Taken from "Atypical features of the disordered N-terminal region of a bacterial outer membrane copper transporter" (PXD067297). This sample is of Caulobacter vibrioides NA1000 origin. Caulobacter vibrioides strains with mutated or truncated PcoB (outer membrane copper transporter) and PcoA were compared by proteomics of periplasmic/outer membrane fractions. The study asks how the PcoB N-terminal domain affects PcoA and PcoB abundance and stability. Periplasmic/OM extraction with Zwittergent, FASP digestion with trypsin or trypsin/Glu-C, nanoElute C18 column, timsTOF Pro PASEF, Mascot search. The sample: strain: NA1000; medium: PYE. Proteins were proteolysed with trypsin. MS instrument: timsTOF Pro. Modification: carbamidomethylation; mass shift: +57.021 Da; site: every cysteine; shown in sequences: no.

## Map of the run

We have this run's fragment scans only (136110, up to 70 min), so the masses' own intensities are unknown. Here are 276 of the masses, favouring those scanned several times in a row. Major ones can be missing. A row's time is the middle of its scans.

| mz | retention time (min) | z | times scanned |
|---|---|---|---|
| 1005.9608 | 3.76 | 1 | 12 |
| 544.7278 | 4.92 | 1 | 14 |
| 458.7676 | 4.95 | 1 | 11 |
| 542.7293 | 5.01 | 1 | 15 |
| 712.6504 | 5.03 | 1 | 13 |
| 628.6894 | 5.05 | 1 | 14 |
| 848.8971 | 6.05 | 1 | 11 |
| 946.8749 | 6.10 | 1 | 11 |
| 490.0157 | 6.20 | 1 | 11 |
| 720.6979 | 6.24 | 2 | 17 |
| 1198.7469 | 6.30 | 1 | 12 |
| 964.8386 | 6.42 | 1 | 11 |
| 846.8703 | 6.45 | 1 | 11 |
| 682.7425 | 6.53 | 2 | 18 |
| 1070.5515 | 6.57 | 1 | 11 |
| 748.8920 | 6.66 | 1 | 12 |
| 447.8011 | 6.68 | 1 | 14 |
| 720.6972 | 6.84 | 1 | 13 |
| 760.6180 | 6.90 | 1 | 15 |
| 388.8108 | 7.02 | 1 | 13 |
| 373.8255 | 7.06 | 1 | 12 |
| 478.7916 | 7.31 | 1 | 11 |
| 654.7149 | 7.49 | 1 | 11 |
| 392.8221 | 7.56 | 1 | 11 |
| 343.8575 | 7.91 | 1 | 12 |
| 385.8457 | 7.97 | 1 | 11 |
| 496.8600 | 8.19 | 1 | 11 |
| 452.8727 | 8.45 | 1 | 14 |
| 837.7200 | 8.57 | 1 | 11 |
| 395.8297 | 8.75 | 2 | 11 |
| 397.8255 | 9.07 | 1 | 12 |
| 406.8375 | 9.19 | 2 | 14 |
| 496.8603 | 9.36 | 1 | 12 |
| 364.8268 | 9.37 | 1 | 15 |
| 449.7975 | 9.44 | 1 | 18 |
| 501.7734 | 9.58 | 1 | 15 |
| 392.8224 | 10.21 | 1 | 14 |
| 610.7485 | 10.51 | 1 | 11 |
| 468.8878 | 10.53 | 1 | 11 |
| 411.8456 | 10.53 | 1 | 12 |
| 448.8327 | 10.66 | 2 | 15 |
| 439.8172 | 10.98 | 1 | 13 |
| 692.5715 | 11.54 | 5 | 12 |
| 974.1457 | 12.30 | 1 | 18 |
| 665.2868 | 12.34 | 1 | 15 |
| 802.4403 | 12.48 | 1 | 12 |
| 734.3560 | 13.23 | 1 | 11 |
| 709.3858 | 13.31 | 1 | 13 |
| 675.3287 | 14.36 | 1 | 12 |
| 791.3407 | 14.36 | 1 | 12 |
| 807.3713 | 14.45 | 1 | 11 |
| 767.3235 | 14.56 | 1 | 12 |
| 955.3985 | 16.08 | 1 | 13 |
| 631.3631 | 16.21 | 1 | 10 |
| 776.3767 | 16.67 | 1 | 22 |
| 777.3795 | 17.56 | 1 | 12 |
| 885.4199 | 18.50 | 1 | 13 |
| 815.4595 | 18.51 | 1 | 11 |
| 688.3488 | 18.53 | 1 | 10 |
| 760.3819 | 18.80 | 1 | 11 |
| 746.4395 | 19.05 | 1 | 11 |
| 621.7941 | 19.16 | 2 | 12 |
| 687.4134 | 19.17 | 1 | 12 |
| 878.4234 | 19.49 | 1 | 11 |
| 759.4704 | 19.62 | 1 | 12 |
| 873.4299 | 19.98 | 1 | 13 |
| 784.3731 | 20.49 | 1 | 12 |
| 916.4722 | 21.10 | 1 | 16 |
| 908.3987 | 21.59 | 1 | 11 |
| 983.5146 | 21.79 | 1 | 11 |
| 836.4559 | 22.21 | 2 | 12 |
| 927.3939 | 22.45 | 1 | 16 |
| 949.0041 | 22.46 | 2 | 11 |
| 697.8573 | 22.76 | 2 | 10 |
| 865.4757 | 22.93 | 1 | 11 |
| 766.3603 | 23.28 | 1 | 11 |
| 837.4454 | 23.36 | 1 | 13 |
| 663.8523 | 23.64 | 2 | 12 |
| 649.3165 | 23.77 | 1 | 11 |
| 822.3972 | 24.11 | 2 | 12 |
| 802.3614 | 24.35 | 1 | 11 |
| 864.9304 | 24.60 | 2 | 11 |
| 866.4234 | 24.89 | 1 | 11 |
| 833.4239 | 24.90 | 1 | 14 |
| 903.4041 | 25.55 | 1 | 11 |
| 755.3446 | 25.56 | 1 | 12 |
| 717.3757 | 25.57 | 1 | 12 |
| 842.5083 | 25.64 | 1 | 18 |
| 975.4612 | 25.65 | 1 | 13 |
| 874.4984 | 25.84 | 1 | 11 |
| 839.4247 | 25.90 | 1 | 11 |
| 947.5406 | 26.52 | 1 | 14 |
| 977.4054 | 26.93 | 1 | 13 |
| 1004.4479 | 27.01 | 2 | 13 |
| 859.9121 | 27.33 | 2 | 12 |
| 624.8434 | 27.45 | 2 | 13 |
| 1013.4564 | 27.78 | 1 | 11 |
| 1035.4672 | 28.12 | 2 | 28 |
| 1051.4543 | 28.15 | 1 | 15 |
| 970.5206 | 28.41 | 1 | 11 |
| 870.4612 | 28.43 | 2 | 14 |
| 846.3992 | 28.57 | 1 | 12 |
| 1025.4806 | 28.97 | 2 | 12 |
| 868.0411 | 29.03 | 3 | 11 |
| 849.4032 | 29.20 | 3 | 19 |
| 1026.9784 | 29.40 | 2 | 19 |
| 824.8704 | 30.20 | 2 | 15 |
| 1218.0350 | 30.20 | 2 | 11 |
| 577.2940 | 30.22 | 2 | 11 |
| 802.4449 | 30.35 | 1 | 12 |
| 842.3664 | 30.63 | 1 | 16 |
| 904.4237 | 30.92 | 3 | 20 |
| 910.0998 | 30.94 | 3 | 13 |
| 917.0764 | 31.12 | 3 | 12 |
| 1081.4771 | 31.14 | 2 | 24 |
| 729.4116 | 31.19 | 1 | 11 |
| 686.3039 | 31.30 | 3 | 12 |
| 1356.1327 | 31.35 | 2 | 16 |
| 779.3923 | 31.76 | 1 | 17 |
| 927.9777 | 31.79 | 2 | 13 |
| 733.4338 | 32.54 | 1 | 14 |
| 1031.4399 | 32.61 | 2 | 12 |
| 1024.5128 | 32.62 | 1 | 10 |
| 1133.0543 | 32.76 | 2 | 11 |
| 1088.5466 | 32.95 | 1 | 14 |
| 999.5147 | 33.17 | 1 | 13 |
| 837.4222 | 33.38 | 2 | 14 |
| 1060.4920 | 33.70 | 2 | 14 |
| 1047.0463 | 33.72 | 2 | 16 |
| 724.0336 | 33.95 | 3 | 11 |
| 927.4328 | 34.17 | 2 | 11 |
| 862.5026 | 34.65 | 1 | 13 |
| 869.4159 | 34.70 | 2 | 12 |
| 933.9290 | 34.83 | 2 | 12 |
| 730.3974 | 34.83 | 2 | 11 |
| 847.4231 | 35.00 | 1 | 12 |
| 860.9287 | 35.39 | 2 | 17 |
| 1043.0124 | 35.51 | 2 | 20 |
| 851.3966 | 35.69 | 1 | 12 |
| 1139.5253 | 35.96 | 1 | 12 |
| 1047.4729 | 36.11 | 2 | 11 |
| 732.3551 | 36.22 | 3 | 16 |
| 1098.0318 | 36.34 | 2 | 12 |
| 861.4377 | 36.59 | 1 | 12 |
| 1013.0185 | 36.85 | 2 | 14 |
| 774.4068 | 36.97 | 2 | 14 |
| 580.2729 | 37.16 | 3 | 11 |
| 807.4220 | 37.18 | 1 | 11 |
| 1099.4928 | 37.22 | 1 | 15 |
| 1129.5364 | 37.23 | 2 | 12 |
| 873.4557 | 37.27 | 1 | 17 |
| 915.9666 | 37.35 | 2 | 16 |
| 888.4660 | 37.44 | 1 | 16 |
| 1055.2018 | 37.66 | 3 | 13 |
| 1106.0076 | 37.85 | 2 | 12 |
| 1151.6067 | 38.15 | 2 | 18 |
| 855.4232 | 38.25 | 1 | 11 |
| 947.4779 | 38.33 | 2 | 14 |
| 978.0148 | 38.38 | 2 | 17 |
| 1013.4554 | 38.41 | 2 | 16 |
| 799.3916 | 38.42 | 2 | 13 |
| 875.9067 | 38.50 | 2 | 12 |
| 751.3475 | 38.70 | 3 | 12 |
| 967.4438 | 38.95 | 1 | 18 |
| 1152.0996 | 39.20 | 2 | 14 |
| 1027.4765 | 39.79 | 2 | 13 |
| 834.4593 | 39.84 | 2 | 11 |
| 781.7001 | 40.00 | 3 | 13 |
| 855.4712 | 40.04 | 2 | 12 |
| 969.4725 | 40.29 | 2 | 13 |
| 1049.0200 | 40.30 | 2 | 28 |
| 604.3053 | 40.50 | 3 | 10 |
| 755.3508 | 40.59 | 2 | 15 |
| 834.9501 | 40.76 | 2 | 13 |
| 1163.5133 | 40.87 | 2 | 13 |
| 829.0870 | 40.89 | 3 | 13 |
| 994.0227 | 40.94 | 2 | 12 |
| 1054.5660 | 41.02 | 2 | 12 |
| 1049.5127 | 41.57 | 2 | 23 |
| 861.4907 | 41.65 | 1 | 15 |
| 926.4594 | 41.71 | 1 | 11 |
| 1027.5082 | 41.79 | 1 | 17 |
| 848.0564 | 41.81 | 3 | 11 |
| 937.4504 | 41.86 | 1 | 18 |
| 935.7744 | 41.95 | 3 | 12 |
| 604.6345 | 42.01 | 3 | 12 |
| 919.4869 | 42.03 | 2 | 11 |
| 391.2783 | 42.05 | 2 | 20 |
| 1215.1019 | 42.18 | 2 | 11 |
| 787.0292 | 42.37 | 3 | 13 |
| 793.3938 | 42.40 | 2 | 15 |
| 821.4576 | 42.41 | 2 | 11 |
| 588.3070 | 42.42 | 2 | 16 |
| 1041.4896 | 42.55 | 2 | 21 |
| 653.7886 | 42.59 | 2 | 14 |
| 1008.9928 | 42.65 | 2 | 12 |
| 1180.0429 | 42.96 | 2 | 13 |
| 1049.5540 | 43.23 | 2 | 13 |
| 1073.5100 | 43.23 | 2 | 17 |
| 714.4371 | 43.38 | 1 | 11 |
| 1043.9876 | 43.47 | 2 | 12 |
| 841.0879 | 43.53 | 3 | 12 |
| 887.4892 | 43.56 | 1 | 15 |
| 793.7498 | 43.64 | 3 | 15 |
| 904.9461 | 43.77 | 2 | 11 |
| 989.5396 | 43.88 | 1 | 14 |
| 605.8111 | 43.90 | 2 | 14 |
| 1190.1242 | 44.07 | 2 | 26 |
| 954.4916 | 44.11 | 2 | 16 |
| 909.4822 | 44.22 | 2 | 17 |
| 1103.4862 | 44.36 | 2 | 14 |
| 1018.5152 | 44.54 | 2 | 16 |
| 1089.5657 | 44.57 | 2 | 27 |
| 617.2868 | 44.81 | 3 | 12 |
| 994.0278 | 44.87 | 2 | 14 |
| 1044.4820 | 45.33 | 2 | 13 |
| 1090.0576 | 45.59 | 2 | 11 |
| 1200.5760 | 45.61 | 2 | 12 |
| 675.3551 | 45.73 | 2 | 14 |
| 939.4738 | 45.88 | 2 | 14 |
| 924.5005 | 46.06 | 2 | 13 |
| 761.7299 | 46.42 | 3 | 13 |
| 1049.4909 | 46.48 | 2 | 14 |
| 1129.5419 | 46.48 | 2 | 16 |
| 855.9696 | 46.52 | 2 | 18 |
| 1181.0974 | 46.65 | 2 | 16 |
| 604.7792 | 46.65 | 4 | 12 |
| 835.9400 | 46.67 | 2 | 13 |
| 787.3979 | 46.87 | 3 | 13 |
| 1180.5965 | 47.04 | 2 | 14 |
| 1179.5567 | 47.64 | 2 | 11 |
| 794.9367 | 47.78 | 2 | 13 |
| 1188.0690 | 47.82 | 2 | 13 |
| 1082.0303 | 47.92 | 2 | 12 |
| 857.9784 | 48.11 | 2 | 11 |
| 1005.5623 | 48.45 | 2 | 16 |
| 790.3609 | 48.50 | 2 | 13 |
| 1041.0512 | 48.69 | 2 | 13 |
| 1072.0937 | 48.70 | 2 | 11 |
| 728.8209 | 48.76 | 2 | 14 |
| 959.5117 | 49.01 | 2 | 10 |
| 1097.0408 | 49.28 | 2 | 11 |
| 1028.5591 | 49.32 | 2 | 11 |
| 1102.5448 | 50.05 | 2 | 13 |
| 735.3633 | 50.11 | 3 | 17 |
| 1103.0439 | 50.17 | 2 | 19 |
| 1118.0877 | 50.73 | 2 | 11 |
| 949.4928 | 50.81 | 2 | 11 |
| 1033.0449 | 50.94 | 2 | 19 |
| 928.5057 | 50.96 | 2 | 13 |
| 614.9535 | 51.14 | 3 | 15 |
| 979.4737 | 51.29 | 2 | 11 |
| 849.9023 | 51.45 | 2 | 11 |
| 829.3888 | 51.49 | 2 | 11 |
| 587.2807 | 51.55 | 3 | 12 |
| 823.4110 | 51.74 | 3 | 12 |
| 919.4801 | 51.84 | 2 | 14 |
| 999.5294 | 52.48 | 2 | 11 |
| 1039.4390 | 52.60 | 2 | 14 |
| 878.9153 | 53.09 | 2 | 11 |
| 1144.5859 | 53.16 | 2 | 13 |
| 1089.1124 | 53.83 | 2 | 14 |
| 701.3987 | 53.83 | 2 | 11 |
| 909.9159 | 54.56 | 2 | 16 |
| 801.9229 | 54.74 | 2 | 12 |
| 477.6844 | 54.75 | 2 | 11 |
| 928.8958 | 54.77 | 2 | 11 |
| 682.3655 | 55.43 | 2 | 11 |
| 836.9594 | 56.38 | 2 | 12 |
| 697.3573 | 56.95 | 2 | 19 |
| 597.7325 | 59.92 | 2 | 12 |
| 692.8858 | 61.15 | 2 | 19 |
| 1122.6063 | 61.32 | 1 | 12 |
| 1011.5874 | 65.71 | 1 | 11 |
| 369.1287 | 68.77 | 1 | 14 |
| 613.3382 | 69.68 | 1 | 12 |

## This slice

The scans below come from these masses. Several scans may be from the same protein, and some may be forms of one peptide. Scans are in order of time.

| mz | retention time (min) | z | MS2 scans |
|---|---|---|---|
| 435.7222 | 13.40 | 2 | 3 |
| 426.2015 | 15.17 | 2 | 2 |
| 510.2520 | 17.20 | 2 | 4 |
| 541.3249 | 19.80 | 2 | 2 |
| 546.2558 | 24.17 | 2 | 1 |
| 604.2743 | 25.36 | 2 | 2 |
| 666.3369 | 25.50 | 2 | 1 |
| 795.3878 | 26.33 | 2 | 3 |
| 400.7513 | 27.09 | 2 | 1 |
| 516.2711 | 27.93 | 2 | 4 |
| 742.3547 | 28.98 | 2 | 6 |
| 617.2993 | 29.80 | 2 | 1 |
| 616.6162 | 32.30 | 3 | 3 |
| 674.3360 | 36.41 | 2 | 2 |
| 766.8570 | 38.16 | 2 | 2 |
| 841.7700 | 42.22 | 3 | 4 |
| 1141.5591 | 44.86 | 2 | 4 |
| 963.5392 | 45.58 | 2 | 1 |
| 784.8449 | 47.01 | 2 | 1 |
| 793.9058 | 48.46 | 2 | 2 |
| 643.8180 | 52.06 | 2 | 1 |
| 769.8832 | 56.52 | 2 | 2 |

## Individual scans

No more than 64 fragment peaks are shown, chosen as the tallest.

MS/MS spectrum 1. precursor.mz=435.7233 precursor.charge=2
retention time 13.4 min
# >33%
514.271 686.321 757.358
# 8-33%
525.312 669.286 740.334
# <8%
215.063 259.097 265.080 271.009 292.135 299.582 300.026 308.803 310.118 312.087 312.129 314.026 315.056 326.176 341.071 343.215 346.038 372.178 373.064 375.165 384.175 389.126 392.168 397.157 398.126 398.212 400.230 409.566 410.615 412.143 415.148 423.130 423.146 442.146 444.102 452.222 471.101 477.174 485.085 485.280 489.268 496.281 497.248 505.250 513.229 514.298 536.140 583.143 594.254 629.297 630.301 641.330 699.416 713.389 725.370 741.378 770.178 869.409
Candidate peptides:
1) LAGDNGPAR | 99%
From: Acetylornithine deacetylase (CCNA_03746, A0A0H3CFT4)
Fragment ions: 400.23 = y4, 497.25 = y5-NH3, 514.27 = y5, 629.30 = y6, 669.29 = y7-NH3, 686.32 = y7, 740.33 = y8-NH3, 757.36 = y8

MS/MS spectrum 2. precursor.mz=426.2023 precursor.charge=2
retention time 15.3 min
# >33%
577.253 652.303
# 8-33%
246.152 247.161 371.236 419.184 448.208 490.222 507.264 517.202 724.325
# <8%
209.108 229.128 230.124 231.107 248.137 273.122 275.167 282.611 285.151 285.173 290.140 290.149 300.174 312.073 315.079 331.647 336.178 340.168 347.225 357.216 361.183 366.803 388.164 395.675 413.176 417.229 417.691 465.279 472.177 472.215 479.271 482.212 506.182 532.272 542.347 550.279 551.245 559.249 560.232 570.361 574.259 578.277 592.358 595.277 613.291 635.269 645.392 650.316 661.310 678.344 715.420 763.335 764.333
Candidate peptides:
1) AQGFSDAR | 99%
From: Carbamoyl phosphate synthase large chain (carB, Q9A4D6)
Fragment ions: 229.13 = a3, 246.15 = y2, 361.18 = y3, 417.69 = p-NH3^2, 448.21 = y4, 595.28 = y5, 635.27 = y6-NH3, 652.30 = y6, 763.34 = y7-NH3

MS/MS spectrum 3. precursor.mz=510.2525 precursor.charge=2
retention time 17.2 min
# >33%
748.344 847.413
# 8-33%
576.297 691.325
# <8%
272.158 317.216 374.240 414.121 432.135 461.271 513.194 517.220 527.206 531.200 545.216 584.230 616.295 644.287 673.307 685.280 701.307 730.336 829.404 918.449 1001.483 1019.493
Candidate peptides:
1) TAVGDDSGLGK | 99%
From: Nonspecific lipid-transfer protein (CCNA_02337, A0A0H3CBU0)
Fragment ions: 272.16 = b3, 317.22 = y3, 374.24 = y4, 461.27 = y5, 576.30 = y6, 673.31 = y7-H2O, 685.28 = b8-H2O, 691.33 = y7, 730.34 = y8-H2O, 748.34 = y8, 829.40 = y9-H2O, 847.41 = y9, 918.45 = y10, 1019.49 = p

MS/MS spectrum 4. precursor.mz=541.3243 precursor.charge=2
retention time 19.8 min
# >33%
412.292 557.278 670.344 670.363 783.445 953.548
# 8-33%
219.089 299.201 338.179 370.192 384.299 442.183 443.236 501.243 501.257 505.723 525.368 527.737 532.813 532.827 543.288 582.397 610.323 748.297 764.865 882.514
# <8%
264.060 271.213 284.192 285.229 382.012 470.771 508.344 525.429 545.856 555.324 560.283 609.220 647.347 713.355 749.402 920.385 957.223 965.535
Candidate peptides:
1) KAVILGGGPNR | 99%
From: Carbamoyl phosphate synthase large chain (carB, Q9A4D6)
Fragment ions: 271.21 = a3, 384.30 = a4, 412.29 = b4, 443.24 = y4, 508.34 = b5-NH3, 532.81 = p-NH3^2, 557.28 = y6, 582.40 = b6, 670.36 = y7, 783.45 = y8, 882.51 = y9, 953.55 = y10

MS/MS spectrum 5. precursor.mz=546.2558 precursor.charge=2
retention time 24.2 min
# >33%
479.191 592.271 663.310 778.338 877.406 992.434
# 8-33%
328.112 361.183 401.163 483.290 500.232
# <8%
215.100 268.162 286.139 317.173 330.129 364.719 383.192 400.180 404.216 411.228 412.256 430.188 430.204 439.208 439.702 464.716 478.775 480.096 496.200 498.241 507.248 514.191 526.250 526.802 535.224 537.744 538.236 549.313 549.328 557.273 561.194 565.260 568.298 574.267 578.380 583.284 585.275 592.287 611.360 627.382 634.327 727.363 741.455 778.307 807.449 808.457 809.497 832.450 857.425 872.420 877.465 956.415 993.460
Candidate peptides:
1) VDVDALCDGK | 99%
From: Carbamoyl phosphate synthase large chain (carB, Q9A4D6)
Fragment ions: 215.10 = b2, 286.14 = int(VDA), 330.13 = int(DVD), 401.16 = int(DVDA), 430.20 = y8-H2O^2, 439.21 = y8^2, 479.19 = y4, 500.23 = b5, 537.74 = p-NH3^2, 574.27 = y5-H2O, 592.27 = y5, 663.31 = y6, 778.34 = y7, 877.41 = y8, 992.43 = y9

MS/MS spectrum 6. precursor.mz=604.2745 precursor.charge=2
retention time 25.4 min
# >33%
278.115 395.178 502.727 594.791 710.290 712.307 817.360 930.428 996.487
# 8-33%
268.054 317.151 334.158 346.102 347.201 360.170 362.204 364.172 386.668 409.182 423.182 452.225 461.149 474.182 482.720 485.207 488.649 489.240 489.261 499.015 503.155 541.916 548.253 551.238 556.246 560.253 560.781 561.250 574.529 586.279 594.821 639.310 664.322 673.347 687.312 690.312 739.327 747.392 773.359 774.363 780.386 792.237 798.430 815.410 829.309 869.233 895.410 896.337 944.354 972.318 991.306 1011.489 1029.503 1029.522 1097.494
Candidate peptides:
1) DKADNCIIVC | 35%
From: Carbamoyl phosphate synthase large chain (carB, Q9A4D6), if the peptide is right
Fragment ions: 278.12 = y2, 409.18 = b7^2, 461.15 = int(ADNC), 664.32 = y5, 817.36 = b7, 930.43 = b8, 1011.49 = b9-H2O, 1029.50 = b9

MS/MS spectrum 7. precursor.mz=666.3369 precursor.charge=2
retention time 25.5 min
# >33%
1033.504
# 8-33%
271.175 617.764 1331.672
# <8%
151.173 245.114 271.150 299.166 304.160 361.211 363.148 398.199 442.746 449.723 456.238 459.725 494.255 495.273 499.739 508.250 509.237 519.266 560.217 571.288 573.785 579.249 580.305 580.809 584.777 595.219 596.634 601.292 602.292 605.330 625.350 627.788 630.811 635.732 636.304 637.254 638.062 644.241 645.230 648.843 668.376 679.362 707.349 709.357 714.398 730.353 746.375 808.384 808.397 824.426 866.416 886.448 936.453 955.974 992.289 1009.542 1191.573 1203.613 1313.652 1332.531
Candidate peptides:
1) AGGLPQTAQGFRE | 99%
From: Carbamoyl phosphate synthase large chain (carB, Q9A4D6)
Fragment ions: 271.18 = a4, 299.17 = b4, 304.16 = y2, 459.73 = y8-H2O^2, 508.25 = y4, 630.81 = y12^2, 636.30 = y5, 707.35 = y6, 808.40 = y7, 824.43 = b9, 936.45 = y8, 1033.50 = y9, 1203.61 = y11, 1331.67 = p

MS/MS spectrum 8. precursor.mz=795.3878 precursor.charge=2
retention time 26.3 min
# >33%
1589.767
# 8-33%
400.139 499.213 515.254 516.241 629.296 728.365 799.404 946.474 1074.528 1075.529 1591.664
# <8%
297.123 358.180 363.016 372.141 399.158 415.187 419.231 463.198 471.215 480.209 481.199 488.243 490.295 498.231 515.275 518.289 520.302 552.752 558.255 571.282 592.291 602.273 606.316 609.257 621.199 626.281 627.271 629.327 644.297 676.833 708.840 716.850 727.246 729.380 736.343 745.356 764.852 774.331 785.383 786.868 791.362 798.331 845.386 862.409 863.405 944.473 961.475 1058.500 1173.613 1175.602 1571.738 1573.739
Candidate peptides:
1) TGGSNVQFAVNPADGR | 90%
From: Carbamoyl phosphate synthase large chain (carB, Q9A4D6)
Fragment ions: 399.16 = b5-H2O, 400.14 = b5-NH3, 488.24 = a6, 498.23 = b6-H2O, 499.21 = b6-NH3, 515.25 = y5, 516.24 = b6, 626.28 = b7-H2O, 627.27 = b7-NH3, 629.30 = y6, 644.30 = b7, 728.37 = y7, 736.34 = y15-NH3^2, 774.33 = b8-NH3, 786.87 = p-NH3^2, 791.36 = b8, 799.40 = y8, 845.39 = b9-NH3, 862.41 = b9, 946.47 = y9, 961.48 = b10, 1058.50 = b11-NH3, 1074.53 = y10, 1075.53 = b11, 1173.61 = y11, 1589.77 = p

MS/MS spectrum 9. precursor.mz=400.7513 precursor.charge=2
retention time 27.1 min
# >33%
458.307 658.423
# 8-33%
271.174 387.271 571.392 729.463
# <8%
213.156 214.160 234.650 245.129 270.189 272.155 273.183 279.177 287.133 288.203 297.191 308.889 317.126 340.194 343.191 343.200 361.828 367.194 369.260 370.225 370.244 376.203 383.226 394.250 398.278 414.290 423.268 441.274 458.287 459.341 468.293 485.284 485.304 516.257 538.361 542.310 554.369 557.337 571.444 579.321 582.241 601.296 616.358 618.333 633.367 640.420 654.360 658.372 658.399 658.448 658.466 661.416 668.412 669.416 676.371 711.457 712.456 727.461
Candidate peptides:
1) AASIAVLR | 99%
From: Carbamoyl phosphate synthase large chain (carB, Q9A4D6)
Fragment ions: 271.17 = y2-NH3, 288.20 = y2, 343.20 = b4, 369.26 = y3-H2O, 370.24 = y3-NH3, 387.27 = y3, 458.31 = y4, 554.37 = y5-NH3, 571.39 = y5, 640.42 = y6-H2O, 658.42 = y6, 729.46 = y7

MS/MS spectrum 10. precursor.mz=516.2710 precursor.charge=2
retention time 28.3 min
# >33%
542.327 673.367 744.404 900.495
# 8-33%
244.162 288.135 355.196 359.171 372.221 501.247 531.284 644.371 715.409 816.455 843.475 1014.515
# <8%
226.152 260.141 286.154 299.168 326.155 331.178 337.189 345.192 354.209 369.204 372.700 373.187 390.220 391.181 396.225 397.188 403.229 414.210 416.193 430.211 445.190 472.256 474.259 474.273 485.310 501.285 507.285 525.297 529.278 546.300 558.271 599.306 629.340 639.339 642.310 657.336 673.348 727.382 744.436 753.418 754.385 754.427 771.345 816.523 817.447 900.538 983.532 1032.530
Candidate peptides:
1) MGVAMGLQPK | 99%
From: Nonspecific lipid-transfer protein (CCNA_02337, A0A0H3CBU0)
Fragment ions: 226.15 = y2-H2O, 244.16 = y2, 260.14 = a3, 288.14 = b3, 299.17 = int(GLQ), 331.18 = a4, 337.19 = y6^2, 354.21 = y3-H2O, 355.20 = y3-NH3, 359.17 = b4, 372.22 = y3, 373.19 = int(AMGL), 396.23 = int(GLQP), 430.21 = int(MGLQ), 485.31 = y4, 525.30 = y5-NH3, 542.33 = y5, 642.31 = b7-H2O, 673.37 = y6, 727.38 = y7-NH3, 744.40 = y7, 771.35 = b8-NH3, 843.48 = y8, 900.50 = y9

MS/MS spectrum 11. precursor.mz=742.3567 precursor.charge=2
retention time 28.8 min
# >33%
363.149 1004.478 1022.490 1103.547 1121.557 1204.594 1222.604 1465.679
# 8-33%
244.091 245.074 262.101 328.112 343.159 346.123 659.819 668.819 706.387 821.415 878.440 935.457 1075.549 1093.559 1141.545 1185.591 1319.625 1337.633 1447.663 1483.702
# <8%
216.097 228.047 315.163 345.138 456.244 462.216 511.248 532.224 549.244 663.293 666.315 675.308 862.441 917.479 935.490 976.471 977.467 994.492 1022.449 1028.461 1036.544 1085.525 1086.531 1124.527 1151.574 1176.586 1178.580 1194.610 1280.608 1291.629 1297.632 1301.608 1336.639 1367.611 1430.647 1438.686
Candidate peptides:
1) DAGVIHIDGGSVTNE | 99%
From: Nonspecific lipid-transfer protein (CCNA_02337, A0A0H3CBU0)
Fragment ions: 216.10 = a3, 244.09 = b3, 245.07 = y2-NH3, 262.10 = y2, 315.16 = a4, 343.16 = b4, 345.14 = y3-H2O, 346.12 = y3-NH3, 363.15 = y3, 456.24 = b5, 462.22 = y4, 532.22 = y5-NH3, 549.24 = y5, 659.82 = b14-H2O^2, 663.29 = y7, 668.82 = b14^2, 706.39 = b7, 821.42 = b8, 878.44 = b9, 935.46 = b10, 994.49 = a11, 1004.48 = b11-H2O, 1022.49 = b11, 1028.46 = y10, 1093.56 = a12, 1103.55 = b12-H2O, 1121.56 = b12, 1124.53 = y11-NH3, 1141.55 = y11, 1194.61 = a13, 1204.59 = b13-H2O, 1222.60 = b13, 1280.61 = y13-NH3, 1297.63 = y13, 1319.63 = b14-NH3, 1336.64 = b14, 1483.70 = p

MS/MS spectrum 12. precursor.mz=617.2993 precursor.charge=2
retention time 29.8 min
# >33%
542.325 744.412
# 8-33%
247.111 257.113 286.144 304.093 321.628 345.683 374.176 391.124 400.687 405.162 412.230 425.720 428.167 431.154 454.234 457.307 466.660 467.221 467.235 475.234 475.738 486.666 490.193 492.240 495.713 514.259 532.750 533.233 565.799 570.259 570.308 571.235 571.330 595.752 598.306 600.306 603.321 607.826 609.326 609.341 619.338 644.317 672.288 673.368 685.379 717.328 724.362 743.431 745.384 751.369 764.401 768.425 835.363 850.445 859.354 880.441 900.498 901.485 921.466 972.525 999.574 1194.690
Relative to scan 10, the neutral mass is about 202.06 Da heavier. Shared peaks include scan 10's y5, y6, y7 and y9. Moved by the same mass: that scan's b3 to 490.19 (b5 here).
Candidate peptides:
1) SDMGVAMGLQPK | 80%
From: Nonspecific lipid-transfer protein (CCNA_02337, A0A0H3CBU0), if the peptide is right
Fragment ions: 304.09 = int(DMG), 391.12 = b4, 490.19 = b5, 542.33 = y5, 673.37 = y6, 744.41 = y7, 900.50 = y9

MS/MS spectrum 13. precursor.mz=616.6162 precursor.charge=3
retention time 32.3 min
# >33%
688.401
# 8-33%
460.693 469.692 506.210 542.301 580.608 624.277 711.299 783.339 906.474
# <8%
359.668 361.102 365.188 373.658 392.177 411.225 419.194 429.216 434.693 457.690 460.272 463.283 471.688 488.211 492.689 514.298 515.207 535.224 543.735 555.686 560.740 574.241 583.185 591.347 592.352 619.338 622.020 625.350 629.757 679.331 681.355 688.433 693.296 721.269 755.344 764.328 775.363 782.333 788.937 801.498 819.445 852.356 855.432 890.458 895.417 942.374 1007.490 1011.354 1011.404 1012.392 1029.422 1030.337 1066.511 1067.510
Candidate peptides:
1) AGVHSGDSACSMPPFSLK | 90%
From: Carbamoyl phosphate synthase large chain (carB, Q9A4D6)
Fragment ions: 365.19 = b4, 471.69 = b10^2, 506.21 = b11-H2O^2, 515.21 = b11^2, 591.35 = y5, 624.28 = b7, 688.40 = y6, 693.30 = b8-H2O, 711.30 = b8, 764.33 = b9-H2O, 782.33 = b9, 819.45 = y7, 906.47 = y8, 942.37 = b10, 1011.40 = b11-H2O, 1029.42 = b11, 1066.51 = y9, 1067.51 = y9 M+1

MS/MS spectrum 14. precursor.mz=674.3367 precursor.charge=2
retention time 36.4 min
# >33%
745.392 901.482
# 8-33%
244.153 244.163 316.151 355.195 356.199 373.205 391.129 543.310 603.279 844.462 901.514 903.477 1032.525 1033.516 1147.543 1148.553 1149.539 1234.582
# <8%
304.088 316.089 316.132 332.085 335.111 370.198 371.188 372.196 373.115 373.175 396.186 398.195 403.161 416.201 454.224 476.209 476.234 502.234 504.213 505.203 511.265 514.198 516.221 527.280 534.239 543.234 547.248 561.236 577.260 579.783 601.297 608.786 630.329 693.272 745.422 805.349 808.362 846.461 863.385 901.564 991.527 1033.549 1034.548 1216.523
Candidate peptides:
1) LSDMGVAMGLQ(deam)PK | 98%
From: Nonspecific lipid-transfer protein (CCNA_02337, A0A0H3CBU0)
Fragment ions: 244.16 = y2, 316.15 = b3, 355.20 = y3-H2O, 373.21 = y3, 391.13 = int(SDMG), 403.16 = int(DMGV), 504.21 = b5, 543.31 = y5, 603.28 = b6, 608.79 = y12-H2O^2, 745.39 = y7, 805.35 = b8, 844.46 = y8, 901.48 = y9, 1032.53 = y10, 1147.54 = y11, 1148.55 = y11 M+1, 1234.58 = y12

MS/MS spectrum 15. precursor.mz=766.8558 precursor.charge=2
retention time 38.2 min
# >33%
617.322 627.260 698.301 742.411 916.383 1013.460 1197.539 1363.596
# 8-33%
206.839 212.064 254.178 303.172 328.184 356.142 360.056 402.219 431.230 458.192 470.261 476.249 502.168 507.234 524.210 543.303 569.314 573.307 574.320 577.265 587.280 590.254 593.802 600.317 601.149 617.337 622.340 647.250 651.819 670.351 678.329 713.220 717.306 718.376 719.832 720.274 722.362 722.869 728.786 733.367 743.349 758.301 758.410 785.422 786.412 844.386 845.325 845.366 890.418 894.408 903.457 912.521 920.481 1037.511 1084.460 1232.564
Candidate peptides:
1) SLTPAFAPEEDGVAE | 30%
From: Acetylornithine deacetylase (CCNA_03746, A0A0H3CFT4), if the peptide is right
Fragment ions: 356.14 = int(PEE), 470.26 = b5, 617.32 = b6, 627.26 = int(PEEDGV), 670.35 = b7-H2O, 785.42 = b8, 845.37 = y8, 916.38 = y9, 1197.54 = b12-H2O

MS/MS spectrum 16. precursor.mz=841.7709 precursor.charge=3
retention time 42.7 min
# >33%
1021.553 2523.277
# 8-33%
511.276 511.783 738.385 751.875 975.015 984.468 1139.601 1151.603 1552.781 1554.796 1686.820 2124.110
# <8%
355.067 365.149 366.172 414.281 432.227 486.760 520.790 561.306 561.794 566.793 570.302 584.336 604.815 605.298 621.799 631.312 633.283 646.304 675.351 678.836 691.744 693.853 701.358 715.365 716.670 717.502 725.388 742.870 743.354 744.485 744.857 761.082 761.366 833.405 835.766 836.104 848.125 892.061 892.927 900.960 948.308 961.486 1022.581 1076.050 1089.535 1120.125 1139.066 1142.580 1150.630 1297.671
Candidate peptides:
1) LKNDITGGATPASFEPSIDYVVTK | 85%
From: Carbamoyl phosphate synthase large chain (carB, Q9A4D6)
Fragment ions: 511.28 = y9^2, 561.79 = b12-NH3^2, 566.79 = y10-H2O^2, 570.30 = b12^2, 584.34 = b5, 604.82 = b13-H2O^2, 605.30 = b13-NH3^2, 678.84 = b14-NH3^2, 725.39 = b7-NH3, 742.87 = b15-H2O^2, 743.35 = b15-NH3^2, 751.88 = b15^2, 835.77 = p-H2O^3, 836.10 = p-H2O^3 M+1, 961.49 = y19-H2O^2, 1021.55 = y9, 1139.60 = b12, 1297.67 = y11, 1552.78 = y14, 1686.82 = b17, 2523.28 = p

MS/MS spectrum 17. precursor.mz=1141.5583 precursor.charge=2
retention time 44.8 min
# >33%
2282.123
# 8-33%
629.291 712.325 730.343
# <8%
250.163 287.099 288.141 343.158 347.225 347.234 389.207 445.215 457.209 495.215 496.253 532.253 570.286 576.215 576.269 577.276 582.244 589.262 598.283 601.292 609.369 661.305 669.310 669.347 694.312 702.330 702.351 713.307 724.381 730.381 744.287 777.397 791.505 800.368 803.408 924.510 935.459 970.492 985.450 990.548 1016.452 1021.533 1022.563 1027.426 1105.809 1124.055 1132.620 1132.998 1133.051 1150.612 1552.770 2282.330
Candidate peptides:
1) NDITGGATPASFEPSIDYVVTK | 90%
From: Carbamoyl phosphate synthase large chain (carB, Q9A4D6)
Fragment ions: 343.16 = b3, 347.23 = y3, 576.27 = int(PSIDY), 601.29 = a7, 609.37 = y5, 629.29 = b7, 712.33 = b8-H2O, 713.31 = b8-NH3, 724.38 = y6, 730.34 = b8, 924.51 = y8, 970.49 = y19^2, 985.45 = b11, 1133.05 = p-NH3^2, 1150.61 = y10, 1552.77 = y14, 2282.12 = p

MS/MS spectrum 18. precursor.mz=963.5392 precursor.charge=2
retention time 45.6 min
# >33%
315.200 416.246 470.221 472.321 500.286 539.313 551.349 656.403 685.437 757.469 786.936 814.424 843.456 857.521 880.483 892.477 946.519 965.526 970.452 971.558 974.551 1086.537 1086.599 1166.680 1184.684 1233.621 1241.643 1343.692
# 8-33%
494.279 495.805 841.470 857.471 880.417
Candidate peptides:
1) GATLTIGQVNGGTAVNILAR | 90%
From: Acetylornithine deacetylase (CCNA_03746, A0A0H3CFT4)
Fragment ions: 472.32 = y4, 539.31 = b6-H2O, 685.44 = y6, 841.47 = b9, 857.52 = y8, 971.56 = y10, 1166.68 = y12-H2O, 1184.68 = y12, 1241.64 = b14

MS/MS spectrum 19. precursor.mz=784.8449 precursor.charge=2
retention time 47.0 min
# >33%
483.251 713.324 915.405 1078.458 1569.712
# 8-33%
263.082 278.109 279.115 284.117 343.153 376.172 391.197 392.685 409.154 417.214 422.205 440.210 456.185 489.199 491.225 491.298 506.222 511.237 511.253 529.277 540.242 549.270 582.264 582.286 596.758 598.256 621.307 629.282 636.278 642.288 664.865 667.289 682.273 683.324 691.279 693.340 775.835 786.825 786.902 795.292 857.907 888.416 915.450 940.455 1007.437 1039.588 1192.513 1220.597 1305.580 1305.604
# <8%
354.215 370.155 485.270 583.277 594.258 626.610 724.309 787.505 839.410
Candidate peptides: none found

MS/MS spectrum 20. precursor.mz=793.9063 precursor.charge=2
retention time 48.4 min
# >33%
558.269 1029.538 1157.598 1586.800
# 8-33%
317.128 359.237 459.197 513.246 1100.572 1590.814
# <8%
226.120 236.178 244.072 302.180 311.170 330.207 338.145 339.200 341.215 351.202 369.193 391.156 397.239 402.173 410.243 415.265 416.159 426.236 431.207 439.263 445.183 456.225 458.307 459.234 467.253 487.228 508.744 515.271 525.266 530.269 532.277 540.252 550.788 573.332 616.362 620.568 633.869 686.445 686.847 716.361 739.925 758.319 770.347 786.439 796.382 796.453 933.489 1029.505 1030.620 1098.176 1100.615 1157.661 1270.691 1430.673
Candidate peptides:
1) VGCLGAPDMIDVIAR | 99%
From: Acetylornithine deacetylase (CCNA_03746, A0A0H3CFT4)
Fragment ions: 317.13 = b3, 339.20 = int(LGAP), 359.24 = y3, 458.31 = y4, 459.23 = a5, 487.23 = b5, 515.27 = y9^2, 530.27 = a6, 540.25 = b6-H2O, 550.79 = y10^2, 558.27 = b6, 573.33 = y5, 770.35 = b8, 1029.54 = y9, 1100.57 = y10, 1157.60 = y11, 1270.69 = y12, 1586.80 = p

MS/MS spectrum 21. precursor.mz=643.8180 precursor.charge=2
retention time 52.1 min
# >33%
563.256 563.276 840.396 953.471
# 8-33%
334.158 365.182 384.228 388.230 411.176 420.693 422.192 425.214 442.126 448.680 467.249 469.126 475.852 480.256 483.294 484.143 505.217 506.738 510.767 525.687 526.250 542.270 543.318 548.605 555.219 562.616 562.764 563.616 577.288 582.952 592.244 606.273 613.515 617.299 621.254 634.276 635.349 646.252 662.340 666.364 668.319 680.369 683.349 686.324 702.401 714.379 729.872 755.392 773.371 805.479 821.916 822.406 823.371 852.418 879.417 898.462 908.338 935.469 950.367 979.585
Candidate peptides:
1) TPAGMDPVALLSD | 40%
From: Acetylornithine deacetylase (CCNA_03746, A0A0H3CFT4), if the peptide is right
Fragment ions: 334.16 = y3, 555.22 = b6-H2O, 840.40 = b9, 935.47 = b10-H2O, 953.47 = b10

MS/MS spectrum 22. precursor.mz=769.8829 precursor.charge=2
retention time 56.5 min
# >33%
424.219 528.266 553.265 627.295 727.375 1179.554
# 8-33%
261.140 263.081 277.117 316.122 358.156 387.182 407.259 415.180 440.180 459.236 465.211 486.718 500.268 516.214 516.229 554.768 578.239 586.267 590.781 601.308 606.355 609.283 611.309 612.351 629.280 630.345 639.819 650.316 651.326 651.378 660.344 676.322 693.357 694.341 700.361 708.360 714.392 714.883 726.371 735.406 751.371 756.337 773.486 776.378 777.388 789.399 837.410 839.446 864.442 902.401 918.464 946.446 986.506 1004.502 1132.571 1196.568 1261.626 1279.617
Candidate peptides:
1) LYFEPLTAEDVLE | 99%
From: Carbamoyl phosphate synthase large chain (carB, Q9A4D6)
Fragment ions: 261.14 = y2, 415.18 = int(AEDV), 424.22 = b3, 440.18 = int(YFE), 553.27 = b4, 586.27 = y5-H2O, 627.30 = int(PLTAED), 650.32 = b5, 776.38 = y7, 864.44 = b7, 986.51 = y9, 1179.55 = b10

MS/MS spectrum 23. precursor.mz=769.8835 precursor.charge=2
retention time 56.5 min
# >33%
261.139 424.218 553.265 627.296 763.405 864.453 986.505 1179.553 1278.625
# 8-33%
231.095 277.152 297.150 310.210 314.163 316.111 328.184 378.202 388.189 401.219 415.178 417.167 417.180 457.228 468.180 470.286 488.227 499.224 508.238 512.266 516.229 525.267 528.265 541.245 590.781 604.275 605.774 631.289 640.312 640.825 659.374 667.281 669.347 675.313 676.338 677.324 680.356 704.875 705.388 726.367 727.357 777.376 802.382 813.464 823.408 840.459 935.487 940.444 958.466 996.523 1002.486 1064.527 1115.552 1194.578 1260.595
The same precursor as scan 22 and at about the same time. Recurring here: that scan's b3, b4, b7, b10 and y9.
Candidate peptides:
1) LYFEPLTAEDVLE | 99%
From: Carbamoyl phosphate synthase large chain (carB, Q9A4D6)
Fragment ions: 277.15 = b2, 316.11 = int(AED), 328.18 = int(DVL), 424.22 = b3, 457.23 = y4-H2O, 525.27 = a4, 553.27 = b4, 604.28 = y5, 627.30 = int(PLTAED), 675.31 = y6, 763.41 = b6, 864.45 = b7, 935.49 = b8, 986.51 = y9, 1064.53 = b9, 1115.55 = y10, 1179.55 = b10, 1260.60 = b11-H2O, 1278.63 = b11

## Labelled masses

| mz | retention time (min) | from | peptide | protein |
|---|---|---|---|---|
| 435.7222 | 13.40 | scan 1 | LAGDNGPAR | Acetylornithine deacetylase (A0A0H3CFT4) |
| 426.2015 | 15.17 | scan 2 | AQGFSDAR | carB |
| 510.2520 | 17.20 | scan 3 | TAVGDDSGLGK | Nonspecific lipid-transfer protein (A0A0H3CBU0) |
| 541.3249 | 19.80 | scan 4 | KAVILGGGPNR | carB |
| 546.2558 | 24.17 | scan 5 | VDVDALCDGK | carB |
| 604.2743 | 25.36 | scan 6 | DKADNCIIVC (only a guess) | carB, if the peptide is right |
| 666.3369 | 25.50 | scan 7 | AGGLPQTAQGFRE | carB |
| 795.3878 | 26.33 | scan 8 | TGGSNVQFAVNPADGR | carB |
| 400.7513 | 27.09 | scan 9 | AASIAVLR | carB |
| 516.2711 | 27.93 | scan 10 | MGVAMGLQPK | Nonspecific lipid-transfer protein (A0A0H3CBU0) |
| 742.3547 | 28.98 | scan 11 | DAGVIHIDGGSVTNE | Nonspecific lipid-transfer protein (A0A0H3CBU0) |
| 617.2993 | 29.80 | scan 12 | SDMGVAMGLQPK (uncertain) | Nonspecific lipid-transfer protein (A0A0H3CBU0), if the peptide is right |
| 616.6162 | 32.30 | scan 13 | AGVHSGDSACSMPPFSLK | carB |
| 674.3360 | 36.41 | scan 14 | LSDMGVAMGLQ(deam)PK | Nonspecific lipid-transfer protein (A0A0H3CBU0) |
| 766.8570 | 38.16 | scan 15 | SLTPAFAPEEDGVAE (only a guess) | Acetylornithine deacetylase (A0A0H3CFT4), if the peptide is right |
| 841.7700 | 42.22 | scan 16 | LKNDITGGATPASFEPSIDYVVTK | carB |
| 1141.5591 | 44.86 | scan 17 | NDITGGATPASFEPSIDYVVTK | carB |
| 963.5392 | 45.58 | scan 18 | GATLTIGQVNGGTAVNILAR | Acetylornithine deacetylase (A0A0H3CFT4) |
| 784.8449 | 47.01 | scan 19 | unassigned | - |
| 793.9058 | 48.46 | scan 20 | VGCLGAPDMIDVIAR | Acetylornithine deacetylase (A0A0H3CFT4) |
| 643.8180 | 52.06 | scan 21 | TPAGMDPVALLSD (only a guess) | Acetylornithine deacetylase (A0A0H3CFT4), if the peptide is right |
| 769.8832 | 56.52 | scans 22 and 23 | LYFEPLTAEDVLE | carB |

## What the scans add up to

- Scans 1, 18 and 20: 3 peptides of Acetylornithine deacetylase (CCNA_03746, A0A0H3CFT4). These scans cover residues 144-158, 238-257 and 326-334 of its 391 residues. Scans 15 and 21 may belong here too.
- Scans 2, 4, 5, 7, 8, 9, 13, 16, 17, 22 and 23: 10 peptides of Carbamoyl phosphate synthase large chain (carB, Q9A4D6). These scans cover residues 266-273, 279-294, 335-358, 481-493, 496-503, 569-579, 624-636, 774-783 and 797-814 of its 1099 residues. Scan 6 may belong here too.
- Scans 3, 10, 11 and 14: 4 peptides of Nonspecific lipid-transfer protein (CCNA_02337, A0A0H3CBU0). These scans cover residues 13-23, 31-45 and 81-93 of its 102 residues. Scan 12 may belong here too.